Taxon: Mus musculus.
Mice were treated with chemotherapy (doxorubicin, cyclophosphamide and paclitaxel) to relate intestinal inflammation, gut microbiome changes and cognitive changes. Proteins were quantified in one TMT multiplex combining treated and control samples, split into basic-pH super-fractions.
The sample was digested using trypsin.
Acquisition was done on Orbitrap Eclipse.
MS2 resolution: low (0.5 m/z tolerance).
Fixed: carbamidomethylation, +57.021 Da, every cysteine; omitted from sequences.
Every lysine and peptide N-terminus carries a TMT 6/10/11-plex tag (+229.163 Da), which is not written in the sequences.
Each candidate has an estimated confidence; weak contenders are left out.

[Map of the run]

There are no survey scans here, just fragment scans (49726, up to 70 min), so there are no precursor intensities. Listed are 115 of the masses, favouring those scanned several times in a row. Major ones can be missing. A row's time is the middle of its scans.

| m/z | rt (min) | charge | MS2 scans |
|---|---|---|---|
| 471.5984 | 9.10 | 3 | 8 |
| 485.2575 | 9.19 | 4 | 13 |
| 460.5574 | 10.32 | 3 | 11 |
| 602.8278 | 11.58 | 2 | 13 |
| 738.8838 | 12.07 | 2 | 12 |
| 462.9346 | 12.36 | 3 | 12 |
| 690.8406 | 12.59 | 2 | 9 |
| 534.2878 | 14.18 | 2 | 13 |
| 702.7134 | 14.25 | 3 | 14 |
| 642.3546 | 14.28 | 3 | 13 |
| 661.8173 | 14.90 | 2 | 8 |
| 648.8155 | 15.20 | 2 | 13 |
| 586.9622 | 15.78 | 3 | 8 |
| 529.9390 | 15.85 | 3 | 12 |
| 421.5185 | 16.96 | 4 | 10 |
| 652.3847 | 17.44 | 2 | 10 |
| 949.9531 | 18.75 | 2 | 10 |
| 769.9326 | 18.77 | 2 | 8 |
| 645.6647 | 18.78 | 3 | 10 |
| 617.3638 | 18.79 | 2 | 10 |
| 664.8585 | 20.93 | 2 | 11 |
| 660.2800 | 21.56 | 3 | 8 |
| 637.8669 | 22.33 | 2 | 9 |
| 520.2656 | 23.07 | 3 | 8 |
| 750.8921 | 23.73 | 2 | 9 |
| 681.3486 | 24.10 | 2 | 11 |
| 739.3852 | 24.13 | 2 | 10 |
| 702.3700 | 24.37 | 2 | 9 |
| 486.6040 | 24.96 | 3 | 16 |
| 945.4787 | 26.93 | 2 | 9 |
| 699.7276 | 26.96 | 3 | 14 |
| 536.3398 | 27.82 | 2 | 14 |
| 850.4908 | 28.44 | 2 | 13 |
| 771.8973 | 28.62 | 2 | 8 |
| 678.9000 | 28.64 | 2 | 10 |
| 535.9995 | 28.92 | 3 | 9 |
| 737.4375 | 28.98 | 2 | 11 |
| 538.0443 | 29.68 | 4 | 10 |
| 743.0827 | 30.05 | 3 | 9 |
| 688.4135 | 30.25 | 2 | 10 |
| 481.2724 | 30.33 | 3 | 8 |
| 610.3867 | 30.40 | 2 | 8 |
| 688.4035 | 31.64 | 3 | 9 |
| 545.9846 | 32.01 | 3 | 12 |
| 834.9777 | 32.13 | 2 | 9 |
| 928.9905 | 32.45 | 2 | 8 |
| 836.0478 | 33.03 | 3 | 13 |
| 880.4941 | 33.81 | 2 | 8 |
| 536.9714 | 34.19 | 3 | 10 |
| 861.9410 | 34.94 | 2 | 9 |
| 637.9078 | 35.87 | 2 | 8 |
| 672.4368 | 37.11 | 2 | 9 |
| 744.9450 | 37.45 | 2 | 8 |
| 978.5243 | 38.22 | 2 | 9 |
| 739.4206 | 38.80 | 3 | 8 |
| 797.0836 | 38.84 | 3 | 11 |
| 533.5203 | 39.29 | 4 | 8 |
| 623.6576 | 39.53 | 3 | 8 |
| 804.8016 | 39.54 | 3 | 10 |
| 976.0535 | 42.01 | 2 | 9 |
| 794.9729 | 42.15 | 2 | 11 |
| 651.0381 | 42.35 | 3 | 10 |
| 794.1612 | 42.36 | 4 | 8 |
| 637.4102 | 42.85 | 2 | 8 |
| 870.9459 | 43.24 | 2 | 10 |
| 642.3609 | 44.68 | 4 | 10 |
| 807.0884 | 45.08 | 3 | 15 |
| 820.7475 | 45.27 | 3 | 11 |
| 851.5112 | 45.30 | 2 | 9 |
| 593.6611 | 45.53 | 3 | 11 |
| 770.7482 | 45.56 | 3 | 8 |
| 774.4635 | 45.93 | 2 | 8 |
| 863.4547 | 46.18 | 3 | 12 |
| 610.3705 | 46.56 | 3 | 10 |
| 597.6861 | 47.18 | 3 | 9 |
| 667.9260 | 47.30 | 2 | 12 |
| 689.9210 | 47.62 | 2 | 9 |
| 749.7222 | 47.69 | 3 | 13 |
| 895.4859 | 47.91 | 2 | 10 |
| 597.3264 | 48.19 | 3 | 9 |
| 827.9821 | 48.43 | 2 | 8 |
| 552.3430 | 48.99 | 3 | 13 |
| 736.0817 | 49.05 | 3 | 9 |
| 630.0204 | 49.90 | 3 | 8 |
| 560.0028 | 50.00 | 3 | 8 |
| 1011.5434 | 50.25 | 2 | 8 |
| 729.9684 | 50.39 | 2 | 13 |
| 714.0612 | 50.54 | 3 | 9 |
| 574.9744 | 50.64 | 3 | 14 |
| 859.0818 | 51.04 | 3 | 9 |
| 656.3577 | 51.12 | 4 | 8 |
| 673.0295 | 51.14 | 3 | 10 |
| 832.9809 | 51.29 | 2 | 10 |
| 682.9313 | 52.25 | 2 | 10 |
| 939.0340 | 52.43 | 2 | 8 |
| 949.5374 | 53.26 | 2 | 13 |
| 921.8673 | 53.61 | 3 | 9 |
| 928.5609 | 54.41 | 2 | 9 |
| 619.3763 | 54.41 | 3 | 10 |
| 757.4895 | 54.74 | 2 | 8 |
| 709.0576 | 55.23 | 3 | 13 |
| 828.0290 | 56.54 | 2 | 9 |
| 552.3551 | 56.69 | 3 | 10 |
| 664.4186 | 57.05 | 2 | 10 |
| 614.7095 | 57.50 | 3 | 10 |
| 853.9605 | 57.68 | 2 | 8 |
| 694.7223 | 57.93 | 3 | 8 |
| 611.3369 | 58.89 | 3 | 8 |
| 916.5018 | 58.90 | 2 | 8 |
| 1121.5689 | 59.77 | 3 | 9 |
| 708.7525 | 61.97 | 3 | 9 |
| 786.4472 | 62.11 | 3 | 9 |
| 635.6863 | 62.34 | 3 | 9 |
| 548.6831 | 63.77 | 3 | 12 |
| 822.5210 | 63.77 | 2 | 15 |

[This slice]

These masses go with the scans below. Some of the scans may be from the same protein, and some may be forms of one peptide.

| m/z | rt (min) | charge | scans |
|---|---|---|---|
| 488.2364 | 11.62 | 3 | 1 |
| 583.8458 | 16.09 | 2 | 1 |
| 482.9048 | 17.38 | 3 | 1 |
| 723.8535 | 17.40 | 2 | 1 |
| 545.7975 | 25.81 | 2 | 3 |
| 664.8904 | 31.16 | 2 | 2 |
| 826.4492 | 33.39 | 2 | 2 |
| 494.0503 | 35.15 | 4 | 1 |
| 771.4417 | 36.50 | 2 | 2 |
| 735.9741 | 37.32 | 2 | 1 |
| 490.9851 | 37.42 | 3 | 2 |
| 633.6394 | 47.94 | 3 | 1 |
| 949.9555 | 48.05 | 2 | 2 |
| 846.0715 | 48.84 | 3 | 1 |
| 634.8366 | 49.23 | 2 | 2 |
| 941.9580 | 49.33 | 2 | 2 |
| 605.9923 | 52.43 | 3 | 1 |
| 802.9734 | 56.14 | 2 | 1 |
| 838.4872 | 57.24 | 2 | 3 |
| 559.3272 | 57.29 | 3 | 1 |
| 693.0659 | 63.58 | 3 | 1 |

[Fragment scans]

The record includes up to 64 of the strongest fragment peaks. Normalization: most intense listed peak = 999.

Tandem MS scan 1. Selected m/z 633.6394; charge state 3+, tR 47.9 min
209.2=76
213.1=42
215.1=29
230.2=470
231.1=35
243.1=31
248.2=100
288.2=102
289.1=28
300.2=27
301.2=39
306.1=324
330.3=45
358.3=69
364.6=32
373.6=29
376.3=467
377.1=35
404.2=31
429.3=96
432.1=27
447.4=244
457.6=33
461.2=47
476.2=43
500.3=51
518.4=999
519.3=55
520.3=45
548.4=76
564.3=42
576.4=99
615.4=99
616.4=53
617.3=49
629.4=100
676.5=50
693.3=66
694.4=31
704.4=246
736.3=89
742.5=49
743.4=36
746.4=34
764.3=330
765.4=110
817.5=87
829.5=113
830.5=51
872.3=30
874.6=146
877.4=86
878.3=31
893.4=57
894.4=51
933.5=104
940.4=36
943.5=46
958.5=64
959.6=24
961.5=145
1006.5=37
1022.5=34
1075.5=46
Matched peaks: 288.2 y2, 209.2 y3(2+), 564.3 y4, 693.3 y5, 893.4 y7, 447.4 y7(2+), 1022.5 y8, 676.5 y11(2+), 301.2 b1, 461.2 b2, 548.4 b3, 764.3 b5, 877.4 b6, 1006.5 b7, 746.4 b5-H2O, 1075.5 b8-H2O, 736.3 a5, 694.4 y5 M+1, 765.4 b5 M+1, 878.3 b6 M+1
First choice: ACSSELESLEM[Oxidation]ELR
How sure: secure, 99%
Source protein: Gasdermin-D (Gsdmd, Q9D8T2)

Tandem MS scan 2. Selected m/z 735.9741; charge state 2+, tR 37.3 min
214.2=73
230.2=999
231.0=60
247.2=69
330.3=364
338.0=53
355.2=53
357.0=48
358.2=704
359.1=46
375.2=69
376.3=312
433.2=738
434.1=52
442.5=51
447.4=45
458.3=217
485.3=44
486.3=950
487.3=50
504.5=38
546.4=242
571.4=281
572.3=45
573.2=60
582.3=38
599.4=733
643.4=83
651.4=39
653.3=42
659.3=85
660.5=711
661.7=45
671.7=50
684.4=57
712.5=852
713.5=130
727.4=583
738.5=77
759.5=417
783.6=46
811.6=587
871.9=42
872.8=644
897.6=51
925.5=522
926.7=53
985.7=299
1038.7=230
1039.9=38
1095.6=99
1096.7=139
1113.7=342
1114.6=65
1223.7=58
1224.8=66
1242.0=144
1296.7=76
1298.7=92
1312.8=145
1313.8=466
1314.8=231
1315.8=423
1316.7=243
Matched peaks: 376.3 y1, 433.2 y2, 546.4 y3, 660.5 y4, 759.5 y5, 872.8 y6, 985.7 y7, 1113.7 y8, 358.2 b1, 486.3 b2, 599.4 b3, 712.5 b4, 811.6 b5, 925.5 b6, 1038.7 b7, 1095.6 b8, 643.4 y4-NH3, 1096.7 y8-NH3, 582.3 b3-NH3, 330.3 a1, 458.3 a2, 571.4 a3, 684.4 a4, 783.6 a5, 897.6 a6, 727.4 prec-H2O(2+), 359.1 b1 M+1, 434.1 y2 M+1, 487.3 b2 M+1, 713.5 b4 M+1, 926.7 b6 M+1, 1039.9 b7 M+1, 1114.6 y8 M+1
First choice: QQILVNIGK
How sure: secure, 99%
Source protein: Gasdermin-D (Gsdmd, Q9D8T2)

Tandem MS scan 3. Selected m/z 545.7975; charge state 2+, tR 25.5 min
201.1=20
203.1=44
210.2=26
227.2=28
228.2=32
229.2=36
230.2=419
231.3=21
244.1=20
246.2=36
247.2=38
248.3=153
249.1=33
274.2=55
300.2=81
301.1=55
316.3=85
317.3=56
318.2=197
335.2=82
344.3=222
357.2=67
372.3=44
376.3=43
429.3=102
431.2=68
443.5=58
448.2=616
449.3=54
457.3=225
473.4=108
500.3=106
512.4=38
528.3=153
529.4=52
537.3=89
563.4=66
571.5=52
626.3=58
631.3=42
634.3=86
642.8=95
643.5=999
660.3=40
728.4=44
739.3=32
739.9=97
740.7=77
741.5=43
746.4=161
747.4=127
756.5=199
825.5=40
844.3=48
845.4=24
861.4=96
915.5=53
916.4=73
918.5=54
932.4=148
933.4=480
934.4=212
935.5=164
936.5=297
Matched peaks: 335.2 y2, 448.2 y3, 563.4 y4, 634.3 y5, 747.4 y6, 344.3 b1, 457.3 b2, 528.3 b3, 643.5 b4, 756.5 b5, 916.4 b6, 431.2 y3-NH3, 626.3 b4-NH3, 316.3 a1, 429.3 a2, 500.3 a3, 728.4 a5, 449.3 y3 M+1, 529.4 b3 M+1
First choice: NLADLCR
How sure: secure, 99%
Source protein: Leucine-rich HEV glycoprotein (Lrg1, Q91XL1)

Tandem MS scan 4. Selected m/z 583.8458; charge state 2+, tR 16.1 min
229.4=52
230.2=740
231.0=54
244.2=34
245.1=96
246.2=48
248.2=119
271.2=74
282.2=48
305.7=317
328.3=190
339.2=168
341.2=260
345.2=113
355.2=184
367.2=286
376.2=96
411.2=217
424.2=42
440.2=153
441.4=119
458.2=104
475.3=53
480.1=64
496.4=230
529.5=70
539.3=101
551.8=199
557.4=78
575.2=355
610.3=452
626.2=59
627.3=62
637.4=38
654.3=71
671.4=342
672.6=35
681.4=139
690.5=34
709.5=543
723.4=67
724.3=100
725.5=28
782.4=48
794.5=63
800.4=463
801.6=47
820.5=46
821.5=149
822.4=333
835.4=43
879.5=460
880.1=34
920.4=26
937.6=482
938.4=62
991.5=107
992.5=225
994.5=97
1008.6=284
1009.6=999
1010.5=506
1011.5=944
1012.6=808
Matched peaks: 345.2 y3, 458.2 y4, 557.4 y5, 671.4 y6, 800.4 y7, 367.2 b1, 496.4 b2, 610.3 b3, 709.5 b4, 355.2 b4(2+), 822.4 b5, 879.5 b6, 992.5 b7, 271.2 y2-NH3, 539.3 y5-H2O, 654.3 y6-NH3, 782.4 y7-H2O, 339.2 a1, 681.4 a4, 794.5 a5, 440.2 b6(2+) or y4-H2O, 575.2 prec-H2O(2+), 672.6 y6 M+1, 801.6 y7 M+1
First choice: HENVIGIR
How sure: secure, 99%
Source protein: Mitogen-activated protein kinase 3 (Mapk3, Q63844)

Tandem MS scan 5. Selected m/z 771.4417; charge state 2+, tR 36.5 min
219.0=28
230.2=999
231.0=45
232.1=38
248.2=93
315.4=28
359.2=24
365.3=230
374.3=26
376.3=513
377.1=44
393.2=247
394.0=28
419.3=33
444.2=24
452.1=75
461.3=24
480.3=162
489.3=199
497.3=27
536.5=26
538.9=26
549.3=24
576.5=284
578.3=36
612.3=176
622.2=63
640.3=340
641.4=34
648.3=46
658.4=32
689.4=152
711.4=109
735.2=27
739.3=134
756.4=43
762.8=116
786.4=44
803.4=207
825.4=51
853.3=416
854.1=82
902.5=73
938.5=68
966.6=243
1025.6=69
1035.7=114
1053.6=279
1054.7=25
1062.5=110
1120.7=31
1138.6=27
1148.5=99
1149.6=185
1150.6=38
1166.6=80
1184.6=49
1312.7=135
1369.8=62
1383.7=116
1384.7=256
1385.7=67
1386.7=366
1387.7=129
Matched peaks: 376.3 y1, 489.3 y2, 576.5 y3, 689.4 y4, 803.4 y5, 902.5 y6, 1062.5 y7, 1149.6 y8, 393.2 b1, 480.3 b2, 640.3 b3, 739.3 b4, 853.3 b5, 966.6 b6, 1053.6 b7, 1166.6 b8, 359.2 y1-NH3, 786.4 y5-NH3, 622.2 b3-H2O, 1148.5 b8-H2O, 365.3 a1, 452.1 a2, 612.3 a3, 825.4 a5, 938.5 a6, 1138.6 a8, 377.1 y1 M+1, 394.0 b1 M+1, 641.4 b3 M+1, 1054.7 b7 M+1, 1150.6 y8 M+1
First choice: YSCVNLSIK
How sure: secure, 99%
Source protein: Gasdermin-D (Gsdmd, Q9D8T2)

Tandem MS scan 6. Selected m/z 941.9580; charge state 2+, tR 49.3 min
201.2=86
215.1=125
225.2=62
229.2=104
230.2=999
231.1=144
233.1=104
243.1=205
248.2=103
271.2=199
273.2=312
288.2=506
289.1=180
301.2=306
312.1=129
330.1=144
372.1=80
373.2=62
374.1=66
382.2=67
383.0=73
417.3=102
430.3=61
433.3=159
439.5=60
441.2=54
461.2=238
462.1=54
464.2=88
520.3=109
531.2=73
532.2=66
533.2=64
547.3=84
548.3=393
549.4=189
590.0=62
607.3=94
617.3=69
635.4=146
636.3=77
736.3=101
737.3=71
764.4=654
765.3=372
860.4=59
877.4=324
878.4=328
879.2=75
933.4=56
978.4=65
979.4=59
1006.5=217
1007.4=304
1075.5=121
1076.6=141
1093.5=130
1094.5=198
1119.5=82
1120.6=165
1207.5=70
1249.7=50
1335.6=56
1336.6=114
Compared with scan 1, this peptide measures about 15.99 Da lighter. Recurring here: scan 1's b1, b2, b5 and y2. Moved by the same mass, divided by the ion's charge: that scan's y7(2+) to 439.5.
Matched peaks: 288.2 y2, 417.3 y3, 439.5 y7(2+), 1119.5 y9, 301.2 b1, 461.2 b2, 635.4 b4, 764.4 b5, 1093.5 b8, 271.2 y2-NH3, 430.3 y7-H2O(2+), 617.3 b4-H2O, 1075.5 b8-H2O, 273.2 a1, 433.3 a2, 520.3 a3, 607.3 a4, 736.3 a5, 978.4 a7, 548.3 y4 or b3, 877.4 b6 or y7, 1006.5 y8 or b7, 462.1 b2 M+1, 636.3 b4 M+1, 765.3 b5 M+1
First choice: ACSSELESLEMELR
How sure: secure, 99%
Source protein: Gasdermin-D (Gsdmd, Q9D8T2)

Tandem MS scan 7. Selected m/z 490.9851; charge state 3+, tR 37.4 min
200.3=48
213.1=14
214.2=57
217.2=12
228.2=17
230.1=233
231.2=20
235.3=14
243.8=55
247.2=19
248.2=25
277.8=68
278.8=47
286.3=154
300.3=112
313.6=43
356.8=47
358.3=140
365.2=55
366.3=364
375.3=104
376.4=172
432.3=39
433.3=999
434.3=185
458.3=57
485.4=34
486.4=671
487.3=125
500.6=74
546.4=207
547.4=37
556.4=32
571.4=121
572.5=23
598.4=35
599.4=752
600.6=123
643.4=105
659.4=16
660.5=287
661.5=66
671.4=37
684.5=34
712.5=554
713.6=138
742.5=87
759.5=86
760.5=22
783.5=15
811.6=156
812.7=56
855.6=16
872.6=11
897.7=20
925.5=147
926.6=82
The same neutral mass as scan 2, at another charge and at about the same time. Shared peaks include scan 2's b5, b6, y1, y2, y3, y4, y5 and y6.
Matched peaks: 376.4 y1, 433.3 y2, 546.4 y3, 660.5 y4, 759.5 y5, 872.6 y6, 358.3 b1, 486.4 b2, 599.4 b3, 300.3 b3(2+), 712.5 b4, 356.8 b4(2+), 811.6 b5, 925.5 b6, 643.4 y4-NH3, 742.5 y5-NH3, 458.3 a2, 571.4 a3, 434.3 y2 M+1, 487.3 b2 M+1, 547.4 y3 M+1, 600.6 b3 M+1, 661.5 y4 M+1, 713.6 b4 M+1, 760.5 y5 M+1, 812.7 b5 M+1, 926.6 b6 M+1
First choice: QQILVNIGK
How sure: secure, 99%
Source protein: Gasdermin-D (Gsdmd, Q9D8T2)

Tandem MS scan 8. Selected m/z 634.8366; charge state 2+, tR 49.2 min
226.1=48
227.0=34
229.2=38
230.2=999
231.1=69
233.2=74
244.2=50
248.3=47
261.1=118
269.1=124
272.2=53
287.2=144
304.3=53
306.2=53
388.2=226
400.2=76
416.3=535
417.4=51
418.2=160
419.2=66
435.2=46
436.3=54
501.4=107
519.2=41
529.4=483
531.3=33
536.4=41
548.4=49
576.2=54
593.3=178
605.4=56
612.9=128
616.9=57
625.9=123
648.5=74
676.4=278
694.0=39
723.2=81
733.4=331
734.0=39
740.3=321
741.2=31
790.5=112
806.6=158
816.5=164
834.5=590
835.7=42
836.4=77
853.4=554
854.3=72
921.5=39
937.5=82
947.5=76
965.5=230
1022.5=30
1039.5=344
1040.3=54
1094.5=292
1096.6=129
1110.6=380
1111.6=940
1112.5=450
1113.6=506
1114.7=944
Matched peaks: 304.3 y2, 435.2 y3, 536.4 y4, 269.1 y4(2+), 593.3 y5, 740.3 y6, 853.4 y7, 416.3 b1, 529.4 b2, 676.4 b3, 733.4 b4, 834.5 b5, 965.5 b6, 1094.5 b7, 287.2 y2-NH3, 519.2 y4-NH3, 576.2 y5-NH3, 723.2 y6-NH3, 836.4 y7-NH3, 816.5 b5-H2O, 947.5 b6-H2O, 388.2 a1, 501.4 a2, 648.5 a3, 937.5 a6, 418.2 y3-NH3 or y7-H2O(2+), 625.9 prec-H2O(2+), 417.4 b1 M+1, 741.2 y6 M+1, 835.7 b5 M+1, 854.3 y7 M+1
First choice: WLFGTMER
How sure: secure, 99%
Source protein: Choline/ethanolamine kinase (Chkb, O55229)

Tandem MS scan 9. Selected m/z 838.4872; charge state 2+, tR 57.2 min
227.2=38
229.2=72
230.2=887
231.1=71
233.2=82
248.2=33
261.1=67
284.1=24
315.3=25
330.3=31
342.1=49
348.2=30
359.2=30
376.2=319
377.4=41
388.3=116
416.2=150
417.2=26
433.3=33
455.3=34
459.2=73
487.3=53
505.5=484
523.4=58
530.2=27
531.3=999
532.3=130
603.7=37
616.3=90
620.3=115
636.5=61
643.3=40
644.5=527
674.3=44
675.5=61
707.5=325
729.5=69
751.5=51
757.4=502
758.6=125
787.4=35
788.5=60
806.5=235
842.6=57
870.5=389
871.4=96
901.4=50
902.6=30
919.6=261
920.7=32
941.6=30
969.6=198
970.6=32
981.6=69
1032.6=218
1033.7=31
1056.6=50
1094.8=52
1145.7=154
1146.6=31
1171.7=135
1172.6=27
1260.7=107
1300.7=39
Matched peaks: 376.2 y1, 505.5 y2, 620.3 y3, 707.5 y4, 806.5 y5, 919.6 y6, 1032.6 y7, 1145.7 y8, 1260.7 y9, 416.2 b1, 531.3 b2, 644.5 b3, 757.4 b4, 870.5 b5, 969.6 b6, 1056.6 b7, 1171.7 b8, 1300.7 b9, 359.2 y1-NH3, 487.3 y2-H2O, 788.5 y5-H2O, 901.4 y6-H2O, 388.3 a1, 616.3 a3, 729.5 a4, 842.6 a5, 941.6 a6, 377.4 y1 M+1, 417.2 b1 M+1, 532.3 b2 M+1, 758.6 b4 M+1, 871.4 b5 M+1, 920.7 y6 M+1, 970.6 b6 M+1, 1033.7 y7 M+1, 1146.6 y8 M+1, 1172.6 b8 M+1
First choice: WDILLVSDEK
How sure: secure, 99%
Source protein: Gasdermin-D (Gsdmd, Q9D8T2)

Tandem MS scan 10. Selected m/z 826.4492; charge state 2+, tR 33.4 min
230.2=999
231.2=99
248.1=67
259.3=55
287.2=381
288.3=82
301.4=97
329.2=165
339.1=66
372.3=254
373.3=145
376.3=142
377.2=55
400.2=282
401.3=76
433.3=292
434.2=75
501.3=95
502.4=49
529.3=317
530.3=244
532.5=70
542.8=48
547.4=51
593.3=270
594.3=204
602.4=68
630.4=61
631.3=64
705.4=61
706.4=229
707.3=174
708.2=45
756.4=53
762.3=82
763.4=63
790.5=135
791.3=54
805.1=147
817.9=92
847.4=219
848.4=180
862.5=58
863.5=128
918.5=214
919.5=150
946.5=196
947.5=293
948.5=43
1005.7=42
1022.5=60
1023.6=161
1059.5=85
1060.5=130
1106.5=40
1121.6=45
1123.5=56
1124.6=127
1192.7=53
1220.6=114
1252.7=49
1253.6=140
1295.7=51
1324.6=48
Matched peaks: 376.3 y1, 433.3 y2, 593.3 y3, 706.4 y4, 862.5 y6, 1022.5 y7, 1123.5 y8, 1252.7 y9, 287.2 b1, 400.2 b2, 529.3 b3, 630.4 b4, 847.4 b6, 946.5 b7, 1059.5 b8, 1106.5 y8-NH3, 259.3 a1, 372.3 a2, 501.3 a3, 602.4 a4, 918.5 a7, 401.3 b2 M+1, 434.2 y2 M+1
First choice: GIETCGVLCGK
How sure: secure, 99%
Source protein: STAM-binding protein (Stambp, Q9CQ26)

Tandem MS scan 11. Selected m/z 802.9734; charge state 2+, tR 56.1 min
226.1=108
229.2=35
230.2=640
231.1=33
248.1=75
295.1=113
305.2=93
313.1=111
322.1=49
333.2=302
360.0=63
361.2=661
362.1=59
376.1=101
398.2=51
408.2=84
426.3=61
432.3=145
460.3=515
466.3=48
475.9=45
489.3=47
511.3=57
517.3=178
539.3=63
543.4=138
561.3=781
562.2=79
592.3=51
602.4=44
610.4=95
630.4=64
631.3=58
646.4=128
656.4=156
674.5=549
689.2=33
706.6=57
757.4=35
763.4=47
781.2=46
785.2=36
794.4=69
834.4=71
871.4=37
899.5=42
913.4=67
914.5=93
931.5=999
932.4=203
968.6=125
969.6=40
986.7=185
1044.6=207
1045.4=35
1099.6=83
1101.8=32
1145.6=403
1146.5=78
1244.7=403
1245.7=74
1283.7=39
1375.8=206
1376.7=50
Matched peaks: 322.1 y2, 763.4 y7, 834.4 y8, 931.5 y9, 466.3 y9(2+), 1044.6 y10, 1145.6 y11, 1244.7 y12, 361.2 b1, 460.3 b2, 561.3 b3, 674.5 b4, 899.5 b7, 986.7 b8, 1099.6 b9, 1283.7 b11, 305.2 y2-NH3, 376.1 y3-NH3, 489.3 y4-NH3, 602.4 y5-NH3, 913.4 y9-H2O, 914.5 y9-NH3, 543.4 b3-H2O, 656.4 b4-H2O, 968.6 b8-H2O, 333.2 a1, 432.3 a2, 646.4 a4, 362.1 b1 M+1, 562.2 b3 M+1, 932.4 y9 M+1, 1146.5 y11 M+1, 1245.7 y12 M+1
First choice: MVTIPAGSILAFR
How sure: secure, 99%
Source protein: Gasdermin-D (Gsdmd, Q9D8T2)

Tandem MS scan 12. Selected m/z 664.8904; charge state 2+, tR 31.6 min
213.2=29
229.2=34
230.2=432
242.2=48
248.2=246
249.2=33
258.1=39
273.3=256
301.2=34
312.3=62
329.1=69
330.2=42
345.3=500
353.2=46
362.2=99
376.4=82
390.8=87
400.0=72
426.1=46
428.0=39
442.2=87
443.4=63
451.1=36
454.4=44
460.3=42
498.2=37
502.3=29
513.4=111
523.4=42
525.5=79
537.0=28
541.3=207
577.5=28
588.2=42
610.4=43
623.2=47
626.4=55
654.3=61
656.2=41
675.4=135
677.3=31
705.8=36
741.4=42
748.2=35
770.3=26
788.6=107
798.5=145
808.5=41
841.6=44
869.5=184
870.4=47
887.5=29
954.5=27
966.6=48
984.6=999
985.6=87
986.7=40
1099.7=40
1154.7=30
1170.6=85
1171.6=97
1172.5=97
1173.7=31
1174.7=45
Matched peaks: 460.3 y4, 675.4 y7, 788.6 y8, 887.5 y9, 984.6 y10, 345.3 b1, 442.2 b2, 541.3 b3, 654.3 b4, 741.4 b5, 798.5 b6, 869.5 b7, 1154.7 b10, 258.1 y2-H2O, 966.6 y10-H2O, 523.4 b3-H2O, 626.4 a4, 513.4 a3 or y5-H2O, 870.4 b7 M+1, 985.6 y10 M+1
First choice: DPVLSGAIATR
How sure: secure, 99%
Source protein: Choline/ethanolamine kinase (Chkb, O55229)

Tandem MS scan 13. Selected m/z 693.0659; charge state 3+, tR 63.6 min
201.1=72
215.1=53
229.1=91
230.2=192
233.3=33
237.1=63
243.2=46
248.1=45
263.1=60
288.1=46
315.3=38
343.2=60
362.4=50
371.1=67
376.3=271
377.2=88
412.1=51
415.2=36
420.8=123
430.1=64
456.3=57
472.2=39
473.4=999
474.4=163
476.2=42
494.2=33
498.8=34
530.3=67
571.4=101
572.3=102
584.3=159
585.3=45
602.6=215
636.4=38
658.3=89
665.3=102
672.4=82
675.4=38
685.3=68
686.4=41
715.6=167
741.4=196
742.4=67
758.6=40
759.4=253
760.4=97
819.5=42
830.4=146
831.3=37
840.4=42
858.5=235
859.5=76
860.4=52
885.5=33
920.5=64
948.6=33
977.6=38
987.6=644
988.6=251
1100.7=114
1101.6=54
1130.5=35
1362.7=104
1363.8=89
Matched peaks: 376.3 y1, 473.4 y2, 715.6 y4, 830.4 y5, 977.6 y6, 343.2 b1, 571.4 b3, 658.3 b4, 759.4 b5, 858.5 b6, 987.6 b7, 494.2 b7(2+), 1100.7 b8, 1362.7 b10, 584.3 y3-H2O, 741.4 b5-H2O, 840.4 b6-H2O, 315.3 a1, 377.2 y1 M+1, 474.4 y2 M+1, 742.4 b5-H2O M+1, 760.4 b5 M+1, 831.3 y5 M+1, 859.5 b6 M+1, 988.6 b7 M+1, 1101.6 b8 M+1, 1363.8 b10 M+1
First choice: LLDSTVELFDIEPK
How sure: secure, 99%
Source protein: FERM, ARHGEF and pleckstrin domain-containing protein 2 (Farp2, Q91VS8)

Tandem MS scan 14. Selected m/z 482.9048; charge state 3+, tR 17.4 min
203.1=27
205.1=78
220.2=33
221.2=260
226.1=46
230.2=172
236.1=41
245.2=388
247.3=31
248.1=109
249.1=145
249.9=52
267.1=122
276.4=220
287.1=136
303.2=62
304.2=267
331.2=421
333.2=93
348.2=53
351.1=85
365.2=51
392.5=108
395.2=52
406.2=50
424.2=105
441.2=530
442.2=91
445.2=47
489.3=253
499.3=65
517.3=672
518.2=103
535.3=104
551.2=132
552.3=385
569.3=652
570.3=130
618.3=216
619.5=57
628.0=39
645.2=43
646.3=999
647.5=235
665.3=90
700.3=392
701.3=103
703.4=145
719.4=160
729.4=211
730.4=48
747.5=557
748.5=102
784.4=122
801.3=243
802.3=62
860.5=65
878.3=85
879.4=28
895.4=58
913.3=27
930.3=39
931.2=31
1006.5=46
Matched peaks: 304.2 y2, 441.2 y3, 221.2 y3(2+), 569.3 y4, 700.3 y5, 351.1 y5(2+), 801.3 y6, 930.3 y7, 331.2 b1, 517.3 b2, 646.3 b3, 747.5 b4, 878.3 b5, 1006.5 b6, 287.1 y2-NH3, 424.2 y3-NH3, 551.2 y4-H2O, 552.3 y4-NH3, 499.3 b2-H2O, 729.4 b4-H2O, 365.2 b4-H2O(2+), 860.5 b5-H2O, 303.2 a1, 489.3 a2, 618.3 a3, 442.2 y3 M+1, 518.2 b2 M+1, 570.3 y4 M+1, 647.5 b3 M+1, 701.3 y5 M+1, 730.4 b4-H2O M+1, 748.5 b4 M+1, 802.3 y6 M+1, 879.4 b5 M+1
First choice: TWETMQHER
How sure: secure, 99%
Source protein: Gasdermin-D (Gsdmd, Q9D8T2)

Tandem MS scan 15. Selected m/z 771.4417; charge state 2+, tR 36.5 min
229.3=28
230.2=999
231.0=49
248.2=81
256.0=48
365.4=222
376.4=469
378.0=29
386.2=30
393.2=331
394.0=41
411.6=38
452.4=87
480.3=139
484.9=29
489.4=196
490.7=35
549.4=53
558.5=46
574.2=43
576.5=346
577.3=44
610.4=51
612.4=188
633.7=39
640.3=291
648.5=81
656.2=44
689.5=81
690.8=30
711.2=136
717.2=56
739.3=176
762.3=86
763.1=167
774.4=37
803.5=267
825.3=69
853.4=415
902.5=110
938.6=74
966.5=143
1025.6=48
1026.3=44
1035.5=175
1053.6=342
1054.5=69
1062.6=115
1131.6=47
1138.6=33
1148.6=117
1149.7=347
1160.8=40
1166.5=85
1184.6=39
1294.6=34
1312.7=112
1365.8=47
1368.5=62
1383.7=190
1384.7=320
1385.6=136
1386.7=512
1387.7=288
Same precursor as scan 5 and at about the same time. Shared peaks include scan 5's y1, y2, y3, y4, y5, y6, y7 and y8.
Matched peaks: 376.4 y1, 489.4 y2, 576.5 y3, 689.5 y4, 803.5 y5, 902.5 y6, 1062.6 y7, 1149.7 y8, 393.2 b1, 480.3 b2, 640.3 b3, 739.3 b4, 853.4 b5, 966.5 b6, 1053.6 b7, 1166.5 b8, 558.5 y3-H2O, 1131.6 y8-H2O, 1035.5 b7-H2O, 1148.6 b8-H2O, 365.4 a1, 452.4 a2, 612.4 a3, 825.3 a5, 938.6 a6, 1025.6 a7, 1138.6 a8, 762.3 prec-H2O(2+), 577.3 y3 M+1, 1054.5 b7 M+1
First choice: YSCVNLSIK
How sure: secure, 99%
Source protein: Gasdermin-D (Gsdmd, Q9D8T2)

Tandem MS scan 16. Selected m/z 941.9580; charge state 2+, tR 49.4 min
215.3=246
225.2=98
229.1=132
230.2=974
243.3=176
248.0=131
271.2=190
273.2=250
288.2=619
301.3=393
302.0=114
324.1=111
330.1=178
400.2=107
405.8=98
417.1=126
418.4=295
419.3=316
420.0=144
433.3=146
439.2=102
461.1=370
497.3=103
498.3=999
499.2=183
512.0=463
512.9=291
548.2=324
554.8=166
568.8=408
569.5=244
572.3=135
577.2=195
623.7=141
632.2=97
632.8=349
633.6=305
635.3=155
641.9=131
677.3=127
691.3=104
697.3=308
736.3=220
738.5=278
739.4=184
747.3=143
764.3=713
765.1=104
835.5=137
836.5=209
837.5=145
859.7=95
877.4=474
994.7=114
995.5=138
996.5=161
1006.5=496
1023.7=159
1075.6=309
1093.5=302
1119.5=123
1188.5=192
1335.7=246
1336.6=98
Same precursor as scan 6 and at about the same time. The peaks in common include that scan's b1, b2, b4, b5, b8, y2, y7(2+) and y9.
Matched peaks: 288.2 y2, 677.3 y5, 439.2 y7(2+), 1006.5 y8, 1119.5 y9, 1335.7 y11, 301.3 b1, 461.1 b2, 635.3 b4, 764.3 b5, 1093.5 b8, 271.2 y2-NH3, 400.2 y3-NH3, 1075.6 b8-H2O, 273.2 a1, 433.3 a2, 736.3 a5, 548.2 y4 or b3, 877.4 b6 or y7, 1336.6 y11 M+1
First choice: ACSSELESLEMELR
How sure: secure, 99%
Source protein: Gasdermin-D (Gsdmd, Q9D8T2)

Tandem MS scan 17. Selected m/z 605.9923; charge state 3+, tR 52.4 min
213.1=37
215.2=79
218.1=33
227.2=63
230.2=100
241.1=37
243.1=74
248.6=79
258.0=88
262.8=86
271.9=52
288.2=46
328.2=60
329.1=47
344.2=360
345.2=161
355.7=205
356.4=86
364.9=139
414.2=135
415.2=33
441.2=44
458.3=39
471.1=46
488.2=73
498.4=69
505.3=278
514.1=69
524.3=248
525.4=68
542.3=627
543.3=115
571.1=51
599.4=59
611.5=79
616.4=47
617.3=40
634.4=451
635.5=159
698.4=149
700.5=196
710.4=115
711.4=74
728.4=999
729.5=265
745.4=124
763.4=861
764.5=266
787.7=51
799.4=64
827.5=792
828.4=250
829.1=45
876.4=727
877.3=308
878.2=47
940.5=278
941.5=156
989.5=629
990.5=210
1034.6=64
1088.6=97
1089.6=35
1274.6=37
Matched peaks: 288.2 y2, 345.2 y3, 505.3 y4, 634.4 y5, 763.4 y6, 876.4 y7, 989.5 y8, 1088.6 y9, 1274.6 y10, 344.2 b1, 441.2 b2, 542.3 b3, 728.4 b4, 364.9 b4(2+), 827.5 b5, 414.2 b5(2+), 940.5 b6, 328.2 y3-NH3, 488.2 y4-NH3, 616.4 y5-H2O, 745.4 y6-H2O, 524.3 b3-H2O, 710.4 b4-H2O, 700.5 a4, 543.3 b3 M+1, 635.5 y5 M+1, 729.5 b4 M+1, 764.5 y6 M+1, 828.4 b5 M+1, 877.3 y7 M+1, 941.5 b6 M+1, 990.5 y8 M+1, 1089.6 y9 M+1
First choice: NPTWVLLEECGLR
How sure: secure, 99%
Source protein: Gasdermin-D (Gsdmd, Q9D8T2)

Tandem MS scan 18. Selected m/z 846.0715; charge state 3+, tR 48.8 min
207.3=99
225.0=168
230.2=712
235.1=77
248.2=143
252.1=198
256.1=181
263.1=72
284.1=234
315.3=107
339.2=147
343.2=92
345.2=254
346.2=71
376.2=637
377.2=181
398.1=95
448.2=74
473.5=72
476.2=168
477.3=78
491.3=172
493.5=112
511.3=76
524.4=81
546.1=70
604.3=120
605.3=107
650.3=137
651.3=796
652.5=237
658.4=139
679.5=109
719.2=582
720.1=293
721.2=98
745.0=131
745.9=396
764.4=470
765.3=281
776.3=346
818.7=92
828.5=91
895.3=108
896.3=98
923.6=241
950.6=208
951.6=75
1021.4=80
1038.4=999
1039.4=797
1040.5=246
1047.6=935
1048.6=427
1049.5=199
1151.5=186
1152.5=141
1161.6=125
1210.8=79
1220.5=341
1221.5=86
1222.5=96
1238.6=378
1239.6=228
Matched peaks: 376.2 y1, 491.3 y2, 651.3 y3, 764.4 y4, 950.6 y5, 1047.6 y6, 524.4 y6(2+), 1161.6 y7, 650.3 y8(2+), 345.2 b1, 476.2 b2, 604.3 b3, 719.2 b4, 776.3 b5, 1038.4 b7, 1151.5 b8, 1238.6 b9, 1021.4 b7-NH3, 1220.5 b9-H2O, 679.5 b10-H2O(2+), 448.2 a2, 377.2 y1 M+1, 652.5 y3 M+1, 720.1 b4 M+1, 765.3 y4 M+1, 951.6 y5 M+1, 1039.4 b7 M+1, 1048.6 y6 M+1, 1152.5 b8 M+1, 1221.5 b9-H2O M+1, 1239.6 b9 M+1
First choice: DMQDGFDISHNPWICDK
How sure: secure, 99%
Source protein: Leucine-rich HEV glycoprotein (Lrg1, Q91XL1)

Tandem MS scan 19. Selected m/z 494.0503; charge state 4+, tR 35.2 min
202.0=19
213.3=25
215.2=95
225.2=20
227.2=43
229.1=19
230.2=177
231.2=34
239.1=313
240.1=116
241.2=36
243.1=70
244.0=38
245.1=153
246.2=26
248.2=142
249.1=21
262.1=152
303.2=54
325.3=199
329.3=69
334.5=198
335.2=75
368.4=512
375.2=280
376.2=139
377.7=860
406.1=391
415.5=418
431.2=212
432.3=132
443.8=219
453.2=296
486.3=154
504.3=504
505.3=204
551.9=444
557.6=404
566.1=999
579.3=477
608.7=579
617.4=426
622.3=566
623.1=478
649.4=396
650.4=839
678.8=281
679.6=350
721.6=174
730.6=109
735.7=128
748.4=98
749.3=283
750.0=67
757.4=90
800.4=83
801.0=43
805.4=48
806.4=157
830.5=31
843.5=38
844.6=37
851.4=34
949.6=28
Matched peaks: 262.1 y2, 375.2 y3, 504.3 y4, 617.4 y5, 730.6 y6, 843.5 y7, 566.1 b5(2+), 622.3 b6(2+), 415.5 b6(3+), 678.8 b7(2+), 453.2 b7(3+), 735.7 b8(2+), 800.4 b9(2+), 245.1 y2-NH3, 486.3 y4-H2O, 505.3 y4 M+1
First choice: KREEELLLEISR
How sure: secure, 99%
Source protein: Choline/ethanolamine kinase (Chkb, O55229)

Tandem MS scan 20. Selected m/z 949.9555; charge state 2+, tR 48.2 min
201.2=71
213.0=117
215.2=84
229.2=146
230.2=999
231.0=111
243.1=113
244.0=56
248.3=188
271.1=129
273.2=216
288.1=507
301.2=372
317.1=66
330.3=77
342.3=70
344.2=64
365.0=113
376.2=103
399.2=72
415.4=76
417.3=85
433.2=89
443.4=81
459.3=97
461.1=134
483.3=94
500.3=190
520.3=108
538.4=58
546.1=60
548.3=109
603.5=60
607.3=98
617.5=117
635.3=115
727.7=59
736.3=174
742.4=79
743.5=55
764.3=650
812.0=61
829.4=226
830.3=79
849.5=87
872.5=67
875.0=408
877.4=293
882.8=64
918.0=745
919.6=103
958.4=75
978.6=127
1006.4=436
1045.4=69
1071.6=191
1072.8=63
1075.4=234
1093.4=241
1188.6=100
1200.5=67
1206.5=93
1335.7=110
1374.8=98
Same neutral mass as scan 1, in a different charge state and at about the same time. Recurring here: that scan's b1, b2, b3, b5, b6, b7 and y2.
Matched peaks: 288.1 y2, 417.3 y3, 301.2 b1, 461.1 b2, 548.3 b3, 635.3 b4, 764.3 b5, 877.4 b6, 1006.4 b7, 1093.4 b8, 1206.5 b9, 1335.7 b10, 271.1 y2-NH3, 399.2 y3-H2O, 1075.4 b8-H2O, 1188.6 b9-H2O, 273.2 a1, 433.2 a2, 520.3 a3, 607.3 a4, 736.3 a5
First choice: ACSSELESLEM[Oxidation]ELR
How sure: secure, 99%
Source protein: Gasdermin-D (Gsdmd, Q9D8T2)

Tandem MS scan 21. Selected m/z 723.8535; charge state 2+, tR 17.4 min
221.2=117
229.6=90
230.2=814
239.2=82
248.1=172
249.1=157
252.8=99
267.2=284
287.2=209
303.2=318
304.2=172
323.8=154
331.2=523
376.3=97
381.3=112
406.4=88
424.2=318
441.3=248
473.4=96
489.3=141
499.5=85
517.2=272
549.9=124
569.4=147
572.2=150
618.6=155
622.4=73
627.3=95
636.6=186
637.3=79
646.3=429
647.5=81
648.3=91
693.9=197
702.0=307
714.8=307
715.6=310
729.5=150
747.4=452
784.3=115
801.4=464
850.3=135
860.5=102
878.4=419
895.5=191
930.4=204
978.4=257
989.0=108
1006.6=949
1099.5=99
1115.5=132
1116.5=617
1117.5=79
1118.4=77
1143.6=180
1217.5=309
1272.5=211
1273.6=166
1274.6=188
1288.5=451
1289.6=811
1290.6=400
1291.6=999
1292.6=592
The same neutral mass as scan 14, at another charge and at about the same time. The peaks in common include that scan's b4, b5, b6, y2, y3, y4, y6 and y7.
Matched peaks: 304.2 y2, 441.3 y3, 569.4 y4, 801.4 y6, 930.4 y7, 1116.5 y8, 331.2 b1, 517.2 b2, 646.3 b3, 747.4 b4, 878.4 b5, 1006.6 b6, 1143.6 b7, 1272.5 b8, 287.2 y2-NH3, 424.2 y3-NH3, 1099.5 y8-NH3, 549.9 y8-H2O(2+), 729.5 b4-H2O, 860.5 b5-H2O, 303.2 a1, 489.3 a2, 714.8 prec-H2O(2+), 647.5 b3 M+1, 1117.5 y8 M+1, 1273.6 b8 M+1
First choice: TWETMQHER
How sure: secure, 99%
Source protein: Gasdermin-D (Gsdmd, Q9D8T2)

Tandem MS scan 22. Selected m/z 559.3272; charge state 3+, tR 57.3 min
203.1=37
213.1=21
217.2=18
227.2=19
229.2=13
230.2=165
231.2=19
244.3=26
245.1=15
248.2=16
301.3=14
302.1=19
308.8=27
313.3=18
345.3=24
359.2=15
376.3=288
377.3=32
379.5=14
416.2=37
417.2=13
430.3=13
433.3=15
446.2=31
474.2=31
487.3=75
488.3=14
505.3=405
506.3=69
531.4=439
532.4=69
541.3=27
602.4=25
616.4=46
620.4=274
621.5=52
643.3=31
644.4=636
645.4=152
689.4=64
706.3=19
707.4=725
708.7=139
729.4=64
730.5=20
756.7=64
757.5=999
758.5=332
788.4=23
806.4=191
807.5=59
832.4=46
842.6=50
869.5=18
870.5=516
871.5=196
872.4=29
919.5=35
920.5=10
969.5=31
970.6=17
The same neutral mass as scan 9, at another charge and at about the same time. The peaks in common include scan 9's b5, b6, y1, y2, y3, y4, y5 and y6.
Matched peaks: 376.3 y1, 505.3 y2, 620.4 y3, 707.4 y4, 806.4 y5, 919.5 y6, 416.2 b1, 531.4 b2, 644.4 b3, 757.5 b4, 870.5 b5, 969.5 b6, 487.3 y2-H2O, 602.4 y3-H2O, 689.4 y4-H2O, 616.4 a3, 729.4 a4, 377.3 y1 M+1, 417.2 b1 M+1, 488.3 y2-H2O M+1, 506.3 y2 M+1, 532.4 b2 M+1, 621.5 y3 M+1, 645.4 b3 M+1, 758.5 b4 M+1, 807.5 y5 M+1, 871.5 b5 M+1, 920.5 y6 M+1, 970.6 b6 M+1
First choice: WDILLVSDEK
How sure: secure, 99%
Source protein: Gasdermin-D (Gsdmd, Q9D8T2)

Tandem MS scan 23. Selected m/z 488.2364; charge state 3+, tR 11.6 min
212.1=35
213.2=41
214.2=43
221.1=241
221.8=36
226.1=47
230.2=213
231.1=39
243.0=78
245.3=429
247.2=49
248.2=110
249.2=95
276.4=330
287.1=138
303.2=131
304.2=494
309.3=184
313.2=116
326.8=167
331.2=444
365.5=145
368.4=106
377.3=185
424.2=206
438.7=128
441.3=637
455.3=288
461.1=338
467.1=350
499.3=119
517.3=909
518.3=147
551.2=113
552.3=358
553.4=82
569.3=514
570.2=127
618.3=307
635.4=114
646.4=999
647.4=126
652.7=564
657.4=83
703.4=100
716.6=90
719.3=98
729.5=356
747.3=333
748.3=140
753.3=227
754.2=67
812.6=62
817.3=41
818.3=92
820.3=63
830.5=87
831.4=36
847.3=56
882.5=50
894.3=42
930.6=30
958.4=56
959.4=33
Compared with scan 14, the neutral mass is about 15.99 Da heavier. Recurring here: that scan's b1, b2, b3, b4, y2, y3, y3(2+) and y4. Moved by the same mass: that scan's b5 to 894.3, y6 to 817.3.
Matched peaks: 304.2 y2, 441.3 y3, 221.1 y3(2+), 569.3 y4, 817.3 y6, 331.2 b1, 517.3 b2, 646.4 b3, 747.3 b4, 894.3 b5, 287.1 y2-NH3, 424.2 y3-NH3, 499.3 b2-H2O, 438.7 b5-H2O(2+), 303.2 a1, 618.3 a3, 518.3 b2 M+1, 570.2 y4 M+1, 647.4 b3 M+1, 748.3 b4 M+1
First choice: TWETM[Oxidation]QHER
How sure: secure, 99%
Source protein: Gasdermin-D (Gsdmd, Q9D8T2)

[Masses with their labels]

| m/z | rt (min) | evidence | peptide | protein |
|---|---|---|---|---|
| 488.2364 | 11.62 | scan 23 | TWETM[Oxidation]QHER | Gsdmd |
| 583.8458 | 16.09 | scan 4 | HENVIGIR | Mapk3 |
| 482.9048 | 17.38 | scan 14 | TWETMQHER | Gsdmd |
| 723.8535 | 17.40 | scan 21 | TWETMQHER | Gsdmd |
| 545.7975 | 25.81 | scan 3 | NLADLCR | Lrg1 |
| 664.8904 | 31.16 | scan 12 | DPVLSGAIATR | Chkb |
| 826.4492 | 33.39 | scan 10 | GIETCGVLCGK | Stambp |
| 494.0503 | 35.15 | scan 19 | KREEELLLEISR | Chkb |
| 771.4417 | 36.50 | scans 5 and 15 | YSCVNLSIK | Gsdmd |
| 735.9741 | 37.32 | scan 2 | QQILVNIGK | Gsdmd |
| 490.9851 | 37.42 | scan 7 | QQILVNIGK | Gsdmd |
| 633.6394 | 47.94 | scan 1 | ACSSELESLEM[Oxidation]ELR | Gsdmd |
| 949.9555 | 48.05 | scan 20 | ACSSELESLEM[Oxidation]ELR | Gsdmd |
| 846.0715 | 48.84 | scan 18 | DMQDGFDISHNPWICDK | Lrg1 |
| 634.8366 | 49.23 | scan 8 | WLFGTMER | Chkb |
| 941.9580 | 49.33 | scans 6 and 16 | ACSSELESLEMELR | Gsdmd |
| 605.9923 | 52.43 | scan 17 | NPTWVLLEECGLR | Gsdmd |
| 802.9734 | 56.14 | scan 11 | MVTIPAGSILAFR | Gsdmd |
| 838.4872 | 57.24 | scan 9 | WDILLVSDEK | Gsdmd |
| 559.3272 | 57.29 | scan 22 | WDILLVSDEK | Gsdmd |
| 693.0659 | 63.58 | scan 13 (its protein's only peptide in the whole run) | LLDSTVELFDIEPK | Farp2 (rests on one peptide) |

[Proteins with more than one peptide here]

- Scans 1, 2, 5, 6, 7, 9, 11, 14, 15, 16, 17, 20, 21, 22 and 23: 7 peptides of Gasdermin-D (Gsdmd, Q9D8T2). These scans cover residues 55-63, 130-138, 206-218, 228-237, 298-320 and 439-451 of its 487 residues.
- Scans 3 and 18: 2 peptides of Leucine-rich HEV glycoprotein (Lrg1, Q91XL1). These scans cover residues 282-305 of its 342 residues.
- Scans 8, 12 and 19: 3 peptides of Choline/ethanolamine kinase (Chkb, O55229). These scans cover residues 160-170, 187-194 and 333-344 of its 394 residues.